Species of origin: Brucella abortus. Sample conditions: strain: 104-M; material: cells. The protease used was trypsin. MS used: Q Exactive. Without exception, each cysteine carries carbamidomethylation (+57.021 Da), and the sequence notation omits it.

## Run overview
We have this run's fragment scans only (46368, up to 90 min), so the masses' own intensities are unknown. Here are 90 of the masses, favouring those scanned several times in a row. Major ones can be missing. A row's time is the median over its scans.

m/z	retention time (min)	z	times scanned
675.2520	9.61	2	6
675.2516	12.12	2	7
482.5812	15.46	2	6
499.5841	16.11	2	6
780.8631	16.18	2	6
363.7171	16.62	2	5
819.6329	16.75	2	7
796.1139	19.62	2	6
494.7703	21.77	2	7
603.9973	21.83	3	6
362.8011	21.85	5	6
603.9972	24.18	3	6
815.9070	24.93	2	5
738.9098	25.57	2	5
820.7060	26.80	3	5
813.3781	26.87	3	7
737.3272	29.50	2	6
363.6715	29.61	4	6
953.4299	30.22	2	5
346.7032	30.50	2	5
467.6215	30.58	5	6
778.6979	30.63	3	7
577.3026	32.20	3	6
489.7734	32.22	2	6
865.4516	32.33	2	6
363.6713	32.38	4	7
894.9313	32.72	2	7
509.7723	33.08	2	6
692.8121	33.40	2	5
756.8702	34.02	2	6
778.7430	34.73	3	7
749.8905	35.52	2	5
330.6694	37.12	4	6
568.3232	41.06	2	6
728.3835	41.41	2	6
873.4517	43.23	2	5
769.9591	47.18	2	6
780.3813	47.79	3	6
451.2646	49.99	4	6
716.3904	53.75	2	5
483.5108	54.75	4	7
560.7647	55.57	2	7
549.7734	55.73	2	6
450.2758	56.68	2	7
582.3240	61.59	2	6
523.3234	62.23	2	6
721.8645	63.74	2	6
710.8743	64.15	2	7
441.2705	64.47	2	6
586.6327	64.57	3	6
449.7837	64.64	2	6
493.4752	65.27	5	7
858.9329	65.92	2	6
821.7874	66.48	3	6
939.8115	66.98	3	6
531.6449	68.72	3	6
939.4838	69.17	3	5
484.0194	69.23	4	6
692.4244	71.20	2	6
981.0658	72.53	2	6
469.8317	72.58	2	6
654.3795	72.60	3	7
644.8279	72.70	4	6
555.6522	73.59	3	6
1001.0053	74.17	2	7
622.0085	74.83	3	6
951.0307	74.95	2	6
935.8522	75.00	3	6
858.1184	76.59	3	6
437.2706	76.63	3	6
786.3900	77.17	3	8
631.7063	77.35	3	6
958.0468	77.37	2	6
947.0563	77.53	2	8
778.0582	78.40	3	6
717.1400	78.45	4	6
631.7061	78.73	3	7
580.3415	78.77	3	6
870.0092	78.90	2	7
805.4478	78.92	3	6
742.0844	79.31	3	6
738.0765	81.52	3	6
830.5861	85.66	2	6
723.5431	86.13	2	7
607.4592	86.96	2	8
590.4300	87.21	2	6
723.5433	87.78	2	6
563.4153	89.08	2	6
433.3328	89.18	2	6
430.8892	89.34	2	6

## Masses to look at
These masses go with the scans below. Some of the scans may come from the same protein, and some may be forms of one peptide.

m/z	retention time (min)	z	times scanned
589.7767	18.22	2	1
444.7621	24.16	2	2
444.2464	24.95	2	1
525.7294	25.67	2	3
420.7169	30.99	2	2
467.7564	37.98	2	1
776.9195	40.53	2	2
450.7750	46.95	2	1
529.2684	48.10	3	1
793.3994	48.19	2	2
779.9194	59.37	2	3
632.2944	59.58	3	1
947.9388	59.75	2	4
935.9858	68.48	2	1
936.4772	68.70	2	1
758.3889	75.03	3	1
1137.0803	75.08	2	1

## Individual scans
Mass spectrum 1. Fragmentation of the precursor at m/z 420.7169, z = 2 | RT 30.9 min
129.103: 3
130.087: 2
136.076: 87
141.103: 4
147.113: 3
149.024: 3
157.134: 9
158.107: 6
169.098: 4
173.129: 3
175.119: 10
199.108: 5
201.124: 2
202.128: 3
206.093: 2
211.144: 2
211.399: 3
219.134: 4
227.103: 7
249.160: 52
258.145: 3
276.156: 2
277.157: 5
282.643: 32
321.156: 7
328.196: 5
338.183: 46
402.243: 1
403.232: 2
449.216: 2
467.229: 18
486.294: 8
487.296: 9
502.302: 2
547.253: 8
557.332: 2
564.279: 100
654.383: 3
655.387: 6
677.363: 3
Marked peaks: no assignments
Best candidate: no confident match

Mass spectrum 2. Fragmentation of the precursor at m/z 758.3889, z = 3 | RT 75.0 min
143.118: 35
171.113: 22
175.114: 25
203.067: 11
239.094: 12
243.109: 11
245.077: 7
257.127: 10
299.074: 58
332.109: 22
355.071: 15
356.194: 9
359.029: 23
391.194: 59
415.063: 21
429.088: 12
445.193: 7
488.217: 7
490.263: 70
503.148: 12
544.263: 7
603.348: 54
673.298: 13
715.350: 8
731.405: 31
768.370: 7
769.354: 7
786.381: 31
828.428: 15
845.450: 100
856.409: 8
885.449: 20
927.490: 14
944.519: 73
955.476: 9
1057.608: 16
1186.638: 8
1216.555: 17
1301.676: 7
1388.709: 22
Marked peaks: {"y3": 391.19, "y4": 490.26, "y5": 603.35, "y6": 731.41, "y7": 845.45, "y8": 944.52, "y9": 1057.61, "y10": 1186.64, "y11": 1301.68, "y12": 1388.71, "b2": 171.11, "b5": 488.22, "b7": 673.30, "b8": 786.38, "b9": 885.45, "b12": 1216.56, "y7-NH3": 828.43, "y8-NH3": 927.49, "b8-H2O": 768.37, "b8-NH3": 769.35, "a2": 143.12, "internal-SD": 203.07, "internal-NQ": 243.11, "internal-DE": 245.08, "internal-AGQ": 257.13, "internal-SDE": 332.11, "internal-NQI": 356.19, "internal-SDEI": 445.19}
Best candidate: AVMDAGQLVSDEIVNQIVSER (99%)

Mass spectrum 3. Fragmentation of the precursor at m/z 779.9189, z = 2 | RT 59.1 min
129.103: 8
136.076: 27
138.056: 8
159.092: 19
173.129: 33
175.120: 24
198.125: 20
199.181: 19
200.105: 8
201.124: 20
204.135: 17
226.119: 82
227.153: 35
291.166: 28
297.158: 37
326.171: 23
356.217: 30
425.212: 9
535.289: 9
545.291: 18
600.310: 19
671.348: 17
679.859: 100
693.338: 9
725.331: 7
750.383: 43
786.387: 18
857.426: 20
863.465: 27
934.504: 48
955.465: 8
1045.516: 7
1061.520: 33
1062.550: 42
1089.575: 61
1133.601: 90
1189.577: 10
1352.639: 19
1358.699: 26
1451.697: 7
Marked peaks: {"y2": 204.14, "y3": 291.17, "y5": 535.29, "y7": 750.38, "y8": 863.47, "y9": 934.50, "y11": 1133.60, "y13": 1358.70, "y13++": 679.86, "b2": 201.12, "y1-H2O": 129.10, "y13-NH3++": 671.35, "a2": 173.13, "internal-PQ-CO": 198.13, "internal-QA": 200.11, "internal-PQ": 226.12, "internal-PQA": 297.16, "internal-PQAQ": 425.21}
Best candidate: TVPQAQALSQMLSGK (99%)

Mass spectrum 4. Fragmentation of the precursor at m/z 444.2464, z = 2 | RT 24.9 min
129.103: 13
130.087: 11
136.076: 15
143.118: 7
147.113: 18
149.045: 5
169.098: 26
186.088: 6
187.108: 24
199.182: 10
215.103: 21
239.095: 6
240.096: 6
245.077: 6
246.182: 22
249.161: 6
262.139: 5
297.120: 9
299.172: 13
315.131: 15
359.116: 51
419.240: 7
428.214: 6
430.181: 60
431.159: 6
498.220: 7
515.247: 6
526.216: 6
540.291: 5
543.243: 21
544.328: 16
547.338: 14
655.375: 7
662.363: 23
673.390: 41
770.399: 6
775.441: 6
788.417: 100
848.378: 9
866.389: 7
Marked peaks: {"y1": 147.11, "y2": 246.18, "y6": 673.39, "y7": 788.42, "b2": 215.10, "y1-H2O": 129.10, "y1-NH3": 130.09, "y6-H2O": 655.38, "y7-H2O": 770.40, "a2": 187.11, "internal-ENA-H2O": 297.12, "internal-NAL": 299.17, "internal-ENA": 315.13, "internal-ENAL": 428.21}
Best candidate: VDENALVK (95%)

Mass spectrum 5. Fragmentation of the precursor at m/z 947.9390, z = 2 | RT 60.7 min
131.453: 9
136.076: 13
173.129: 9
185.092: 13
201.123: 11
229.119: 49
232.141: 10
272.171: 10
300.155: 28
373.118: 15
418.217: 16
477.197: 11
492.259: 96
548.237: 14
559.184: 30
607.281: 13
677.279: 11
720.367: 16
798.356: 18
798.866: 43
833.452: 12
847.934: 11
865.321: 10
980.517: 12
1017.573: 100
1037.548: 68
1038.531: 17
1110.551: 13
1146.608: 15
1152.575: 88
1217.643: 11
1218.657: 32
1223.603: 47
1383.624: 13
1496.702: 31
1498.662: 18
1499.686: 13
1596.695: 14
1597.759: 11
Marked peaks: {"y2": 272.17, "y4": 492.26, "y5": 607.28, "y6": 720.37, "y7": 833.45, "y8": 980.52, "y9": 1037.55, "y10": 1152.58, "y11": 1223.60, "y12": 1383.62, "y13": 1498.66, "y14++": 798.36, "b2": 229.12, "b3": 300.16, "a2": 201.12, "internal-PDC": 373.12, "internal-PDCAN[+0.9840]": 559.18, "Y immonium": 136.08}
Best candidate: IDAPDCAN[+0.9840]GFILDGYPR (98%)

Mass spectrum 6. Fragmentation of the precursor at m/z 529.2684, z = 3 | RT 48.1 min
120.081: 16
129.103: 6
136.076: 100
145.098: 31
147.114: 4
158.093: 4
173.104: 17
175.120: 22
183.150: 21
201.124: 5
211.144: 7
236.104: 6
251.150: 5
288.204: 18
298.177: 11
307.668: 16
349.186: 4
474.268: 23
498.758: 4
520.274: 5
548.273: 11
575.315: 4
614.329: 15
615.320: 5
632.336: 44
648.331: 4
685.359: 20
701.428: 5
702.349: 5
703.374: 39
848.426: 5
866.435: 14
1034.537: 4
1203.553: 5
Marked peaks: {"y1": 175.12, "y2": 288.20, "y4": 474.27, "y5": 575.32, "y6": 632.34, "y7": 703.37, "y8": 866.44, "y1-NH3": 158.09, "y6-H2O": 614.33, "y6-H2O++": 307.67, "y7-H2O": 685.36, "y8-H2O": 848.43, "b7-H2O": 702.35, "a2": 145.10, "internal-PL-CO": 183.15, "internal-LS": 201.12, "internal-PL": 211.14, "internal-PLS": 298.18, "internal-PLSSY": 548.27, "Y immonium": 136.08}
Best candidate: TAPLSSYYAGTGELR (99%)

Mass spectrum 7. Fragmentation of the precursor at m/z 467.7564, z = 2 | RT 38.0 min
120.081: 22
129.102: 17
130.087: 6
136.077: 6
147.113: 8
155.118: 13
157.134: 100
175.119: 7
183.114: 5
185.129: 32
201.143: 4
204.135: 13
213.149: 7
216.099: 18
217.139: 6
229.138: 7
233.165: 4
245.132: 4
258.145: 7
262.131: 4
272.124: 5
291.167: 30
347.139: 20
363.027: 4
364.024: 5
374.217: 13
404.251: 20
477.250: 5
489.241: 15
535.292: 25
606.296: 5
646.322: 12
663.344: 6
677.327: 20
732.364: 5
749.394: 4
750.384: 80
Against scan 3, this peptide measures about 624.33 Da lighter. Recurring here: scan 3's y2, y3, y5 and y7.
Marked peaks: {"y1": 147.11, "y2": 204.14, "y3": 291.17, "y4": 404.25, "y5": 535.29, "y6": 663.34, "y7": 750.38, "b2": 185.13, "y1-H2O": 129.10, "y1-NH3": 130.09, "y6-NH3": 646.32, "a2": 157.13, "internal-SQ": 216.10, "internal-ML-CO": 217.14, "internal-ML": 245.13, "internal-LSG": 258.15, "internal-SQM": 347.14}
Best candidate: ALSQMLSGK (99%)

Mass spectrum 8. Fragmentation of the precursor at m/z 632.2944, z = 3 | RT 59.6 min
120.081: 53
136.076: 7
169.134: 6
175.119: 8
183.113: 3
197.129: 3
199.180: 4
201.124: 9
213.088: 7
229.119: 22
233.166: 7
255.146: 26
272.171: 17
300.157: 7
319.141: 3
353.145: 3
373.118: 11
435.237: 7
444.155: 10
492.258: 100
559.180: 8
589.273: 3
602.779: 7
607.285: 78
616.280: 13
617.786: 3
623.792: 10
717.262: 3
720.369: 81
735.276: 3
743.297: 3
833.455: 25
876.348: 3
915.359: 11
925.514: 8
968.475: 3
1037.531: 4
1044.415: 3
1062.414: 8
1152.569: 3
Same neutral mass as scan 5, at another charge. Recurring here: scan 5's b3, y2, y4, y5, y6, y7, y9 and y10.
Marked peaks: {"y1": 175.12, "y2": 272.17, "y3": 435.24, "y4": 492.26, "y5": 607.29, "y6": 720.37, "y7": 833.46, "y9": 1037.53, "y10": 1152.57, "b2": 229.12, "b3": 300.16, "b7": 743.30, "b9": 915.36, "b10": 1062.41, "y2-NH3": 255.15, "y5-H2O": 589.27, "b10-H2O": 1044.42, "a2": 201.12, "internal-PD": 213.09, "internal-PDC": 373.12, "internal-APDC": 444.16, "internal-PDCAN[+0.9840]": 559.18, "F immonium": 120.08, "Y immonium": 136.08}
Best candidate: IDAPDCAN[+0.9840]GFILDGYPR (98%)

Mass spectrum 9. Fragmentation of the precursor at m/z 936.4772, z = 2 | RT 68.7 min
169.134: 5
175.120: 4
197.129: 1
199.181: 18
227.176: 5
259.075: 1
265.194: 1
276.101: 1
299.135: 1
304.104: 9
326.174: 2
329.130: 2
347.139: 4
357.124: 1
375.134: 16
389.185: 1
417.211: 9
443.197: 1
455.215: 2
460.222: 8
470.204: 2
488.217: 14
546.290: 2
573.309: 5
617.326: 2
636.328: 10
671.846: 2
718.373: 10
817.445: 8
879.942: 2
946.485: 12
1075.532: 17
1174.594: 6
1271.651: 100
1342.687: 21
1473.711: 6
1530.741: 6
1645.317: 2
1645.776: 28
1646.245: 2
Marked peaks: {"y1": 175.12, "y4": 546.29, "y5": 617.33, "y6": 718.37, "y7": 817.45, "y8": 946.49, "y9": 1075.53, "y10": 1174.59, "y11": 1271.65, "y11++": 636.33, "y12": 1342.69, "y12++": 671.85, "y14": 1530.74, "y15": 1645.78, "y16++": 879.94, "b2": 227.18, "a2": 199.18, "internal-PV-CO": 169.13, "internal-PV": 197.13, "internal-PVE": 326.17, "internal-N[+0.9840]GMA": 375.13, "internal-PVEE": 455.22}
Best candidate: IIN[+0.9840]GMAPVEEVTAEIER (90%)

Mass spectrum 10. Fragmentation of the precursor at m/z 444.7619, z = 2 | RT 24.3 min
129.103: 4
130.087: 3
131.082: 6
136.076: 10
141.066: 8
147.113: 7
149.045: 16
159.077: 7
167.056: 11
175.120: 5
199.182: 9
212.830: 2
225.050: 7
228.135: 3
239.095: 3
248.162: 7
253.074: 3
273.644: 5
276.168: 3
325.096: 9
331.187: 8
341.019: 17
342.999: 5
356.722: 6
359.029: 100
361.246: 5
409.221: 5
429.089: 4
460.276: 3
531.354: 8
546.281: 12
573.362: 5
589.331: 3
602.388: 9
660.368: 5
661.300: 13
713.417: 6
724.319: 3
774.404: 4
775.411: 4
Marked peaks: {"y1": 147.11, "y2": 248.16, "y3": 361.25, "y5": 531.35, "y6": 602.39, "b2": 159.08, "y1-H2O": 129.10, "y1-NH3": 130.09, "y7-NH3": 713.42, "y7-H2O++": 356.72, "b2-H2O": 141.07, "a2": 131.08}
Best candidate: GTQAGLLTK (99%)

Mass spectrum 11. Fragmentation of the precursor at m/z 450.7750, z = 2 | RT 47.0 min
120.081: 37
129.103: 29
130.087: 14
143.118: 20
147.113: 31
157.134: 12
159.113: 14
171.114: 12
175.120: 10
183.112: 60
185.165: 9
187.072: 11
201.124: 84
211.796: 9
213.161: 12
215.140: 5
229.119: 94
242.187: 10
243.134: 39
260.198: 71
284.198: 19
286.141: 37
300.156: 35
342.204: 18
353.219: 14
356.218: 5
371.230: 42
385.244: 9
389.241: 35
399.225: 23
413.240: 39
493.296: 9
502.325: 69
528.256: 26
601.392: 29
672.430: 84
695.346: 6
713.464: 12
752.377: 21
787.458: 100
Marked peaks: {"y1": 147.11, "y2": 260.20, "y3": 389.24, "y4": 502.33, "y5": 601.39, "y6": 672.43, "y7": 787.46, "b2": 229.12, "b3": 300.16, "b4": 399.23, "y1-H2O": 129.10, "y1-NH3": 130.09, "y2-H2O": 242.19, "y3-H2O": 371.23, "a2": 201.12, "internal-AV-CO": 143.12, "internal-AV": 171.11, "internal-VI-CO": 185.17, "internal-DA": 187.07, "internal-VI": 213.16, "internal-IE-CO": 215.14, "internal-IE": 243.13, "internal-AVI": 284.20, "internal-DAV": 286.14, "internal-VIE": 342.20, "internal-IEL": 356.22, "internal-AVIE": 413.24}
Best candidate: LDAVIELK (99%)

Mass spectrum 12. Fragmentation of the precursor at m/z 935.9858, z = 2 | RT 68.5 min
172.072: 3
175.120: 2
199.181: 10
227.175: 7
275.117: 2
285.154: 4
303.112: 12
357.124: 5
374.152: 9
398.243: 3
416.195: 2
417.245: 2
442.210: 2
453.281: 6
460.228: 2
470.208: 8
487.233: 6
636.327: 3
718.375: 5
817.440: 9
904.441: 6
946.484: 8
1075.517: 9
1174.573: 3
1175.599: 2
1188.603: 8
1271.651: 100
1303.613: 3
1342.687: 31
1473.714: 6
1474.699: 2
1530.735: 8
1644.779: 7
Against scan 9, the neutral mass is about 0.98 Da lighter. The peaks in common include scan 9's y7, y8, y9, y10, y11, y11++, y12 and y14. Shifted by that mass: that scan's y15 to 1644.78.
Marked peaks: {"y1": 175.12, "y3": 417.25, "y6": 718.38, "y7": 817.44, "y8": 946.48, "y9": 1075.52, "y10": 1174.57, "y11": 1271.65, "y11++": 636.33, "y12": 1342.69, "y13": 1473.71, "y14": 1530.74, "y15": 1644.78, "b2": 227.18, "b4": 398.24, "a2": 199.18, "internal-NG": 172.07, "internal-ING": 285.15, "internal-NGM": 303.11, "internal-NGMA": 374.15, "internal-INGM": 416.20}
Best candidate: IINGMAPVEEVTAEIER (99%)

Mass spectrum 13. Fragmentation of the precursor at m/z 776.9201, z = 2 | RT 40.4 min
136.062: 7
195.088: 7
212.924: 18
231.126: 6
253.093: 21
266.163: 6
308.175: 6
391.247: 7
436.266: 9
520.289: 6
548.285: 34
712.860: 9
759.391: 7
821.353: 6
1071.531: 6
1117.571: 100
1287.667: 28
Marked peaks: {"y10": 1117.57, "y12": 1287.67, "y13++": 712.86, "b2": 266.16, "b4": 436.27, "internal-HG": 195.09}
Best candidate: KHGIPQLSTGDMLR (60%)

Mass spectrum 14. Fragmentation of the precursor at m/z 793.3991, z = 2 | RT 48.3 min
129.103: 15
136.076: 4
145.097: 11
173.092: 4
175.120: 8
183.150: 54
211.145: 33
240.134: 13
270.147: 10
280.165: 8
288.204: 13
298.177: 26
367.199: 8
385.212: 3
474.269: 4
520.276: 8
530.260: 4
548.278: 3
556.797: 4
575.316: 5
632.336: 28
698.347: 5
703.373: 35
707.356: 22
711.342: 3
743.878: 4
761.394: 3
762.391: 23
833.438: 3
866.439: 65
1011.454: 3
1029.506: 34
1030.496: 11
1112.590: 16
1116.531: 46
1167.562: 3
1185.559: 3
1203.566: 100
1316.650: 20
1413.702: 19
The same neutral mass as scan 6, in a different charge state and at about the same time. Recurring here: that scan's y1, y2, y4, y5, y6, y7 and y8.
Marked peaks: {"y1": 175.12, "y2": 288.20, "y4": 474.27, "y5": 575.32, "y6": 632.34, "y7": 703.37, "y8": 866.44, "y9": 1029.51, "y10": 1116.53, "y11": 1203.57, "y12": 1316.65, "y13": 1413.70, "y13++": 707.36, "b2": 173.09, "b3": 270.15, "y11-H2O": 1185.56, "y13-H2O++": 698.35, "a2": 145.10, "internal-PL-CO": 183.15, "internal-PL": 211.15, "internal-PLS-H2O": 280.17, "internal-PLS": 298.18, "internal-PLSS": 385.21, "Y immonium": 136.08}
Best candidate: TAPLSSYYAGTGELR (99%)

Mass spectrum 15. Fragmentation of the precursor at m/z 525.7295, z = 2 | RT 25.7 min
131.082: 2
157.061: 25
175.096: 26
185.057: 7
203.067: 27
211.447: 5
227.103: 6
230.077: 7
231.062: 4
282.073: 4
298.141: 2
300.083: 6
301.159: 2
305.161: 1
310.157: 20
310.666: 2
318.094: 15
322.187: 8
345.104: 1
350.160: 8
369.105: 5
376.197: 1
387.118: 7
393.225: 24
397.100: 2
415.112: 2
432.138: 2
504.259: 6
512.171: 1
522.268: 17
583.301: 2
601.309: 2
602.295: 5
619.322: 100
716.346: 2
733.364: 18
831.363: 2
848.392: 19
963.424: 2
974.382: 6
Marked peaks: {"y2": 322.19, "y3": 393.23, "y4": 522.27, "y5": 619.32, "y6": 733.36, "y7": 848.39, "y8": 963.42, "b2": 203.07, "b3": 318.09, "b4": 432.14, "y2-NH3": 305.16, "y3-NH3": 376.20, "y4-H2O": 504.26, "y5-H2O": 601.31, "y5-NH3": 602.30, "y5-H2O++": 301.16, "y7-NH3": 831.36, "b2-H2O": 185.06, "b3-H2O": 300.08, "b4-NH3": 415.11, "internal-PE": 227.10, "internal-DN": 230.08, "internal-DD": 231.06, "internal-PEA": 298.14, "internal-DDN": 345.10}
Best candidate: SDDNPEAFR (99%)

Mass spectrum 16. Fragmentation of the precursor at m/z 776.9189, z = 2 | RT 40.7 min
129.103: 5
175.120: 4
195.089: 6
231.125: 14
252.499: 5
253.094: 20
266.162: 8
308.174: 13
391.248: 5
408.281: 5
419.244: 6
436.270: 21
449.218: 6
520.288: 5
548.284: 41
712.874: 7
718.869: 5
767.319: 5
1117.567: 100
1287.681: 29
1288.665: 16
Marked peaks: {"y1": 175.12, "y3": 419.24, "y10": 1117.57, "y12": 1287.68, "y13++": 712.87, "b2": 266.16, "b4": 436.27, "internal-HG": 195.09, "internal-HGI": 308.17}
Best candidate: KHGIPQLSTGDMLR (90%)

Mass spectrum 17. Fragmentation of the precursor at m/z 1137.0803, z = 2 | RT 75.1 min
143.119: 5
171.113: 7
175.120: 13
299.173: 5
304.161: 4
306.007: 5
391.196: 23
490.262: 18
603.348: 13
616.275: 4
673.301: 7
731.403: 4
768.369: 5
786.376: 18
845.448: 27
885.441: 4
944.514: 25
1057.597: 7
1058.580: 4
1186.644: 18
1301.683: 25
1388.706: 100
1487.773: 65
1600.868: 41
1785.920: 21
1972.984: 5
The same neutral mass as scan 2, in a different charge state and at about the same time. Recurring here: that scan's y5, y6, y7, y8, y9, y10, y11 and y12.
Marked peaks: {"y1": 175.12, "y2": 304.16, "y3": 391.20, "y4": 490.26, "y5": 603.35, "y6": 731.40, "y7": 845.45, "y8": 944.51, "y9": 1057.60, "y10": 1186.64, "y11": 1301.68, "y12": 1388.71, "y13": 1487.77, "y14": 1600.87, "y16": 1785.92, "b2": 171.11, "b7": 673.30, "b8": 786.38, "b9": 885.44, "b8-H2O": 768.37, "a2": 143.12, "internal-GQL": 299.17}
Best candidate: AVMDAGQLVSDEIVNQIVSER (99%)

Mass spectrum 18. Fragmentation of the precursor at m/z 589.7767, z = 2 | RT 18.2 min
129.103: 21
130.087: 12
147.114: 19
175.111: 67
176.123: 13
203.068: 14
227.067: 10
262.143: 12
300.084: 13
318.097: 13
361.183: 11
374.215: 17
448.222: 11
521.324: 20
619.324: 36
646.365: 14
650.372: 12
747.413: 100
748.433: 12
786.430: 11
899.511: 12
Against scan 15, the neutral mass is about 128.09 Da heavier. Recurring here: scan 15's b2 and b3. Moved by the same mass: that scan's y3 to 521.32 (y4 here), y4 to 650.37 (y5 here), y5 to 747.41 (y6 here).
Marked peaks: {"y1": 147.11, "y4": 521.32, "y5": 650.37, "y6": 747.41, "y6++": 374.22, "b2": 203.07, "b3": 318.10, "y1-H2O": 129.10, "y1-NH3": 130.09, "b3-H2O": 300.08}
Best candidate: SDDNPEAFRK (99%)

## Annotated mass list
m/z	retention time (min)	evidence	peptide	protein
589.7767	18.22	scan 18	SDDNPEAFRK	adk
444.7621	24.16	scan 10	GTQAGLLTK	adk
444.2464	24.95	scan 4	VDENALVK	adk
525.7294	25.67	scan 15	SDDNPEAFR	adk
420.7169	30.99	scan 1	not assigned	-
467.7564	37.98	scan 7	ALSQMLSGK	adk
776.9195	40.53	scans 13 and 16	KHGIPQLSTGDMLR	adk
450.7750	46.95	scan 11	LDAVIELK	adk
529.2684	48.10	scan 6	TAPLSSYYAGTGELR	adk
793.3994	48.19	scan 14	TAPLSSYYAGTGELR	adk
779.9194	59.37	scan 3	TVPQAQALSQMLSGK	adk
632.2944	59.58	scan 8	IDAPDCAN[+0.9840]GFILDGYPR	adk
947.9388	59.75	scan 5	IDAPDCAN[+0.9840]GFILDGYPR	adk
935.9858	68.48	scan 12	IINGMAPVEEVTAEIER	adk
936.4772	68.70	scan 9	IIN[+0.9840]GMAPVEEVTAEIER	adk
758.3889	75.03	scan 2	AVMDAGQLVSDEIVNQIVSER	adk
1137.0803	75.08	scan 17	AVMDAGQLVSDEIVNQIVSER	adk

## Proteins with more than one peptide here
- Scans 2, 3, 4, 5, 6, 7, 8, 9, 10, 11, 12, 14, 15, 16, 17 and 18: 12 peptides of Adenylate kinase (adk, Q57CS9). These scans cover residues 14-36, 51-103, 107-122, 140-149 and 158-189 of its 194 residues. Scan 13 may belong here too.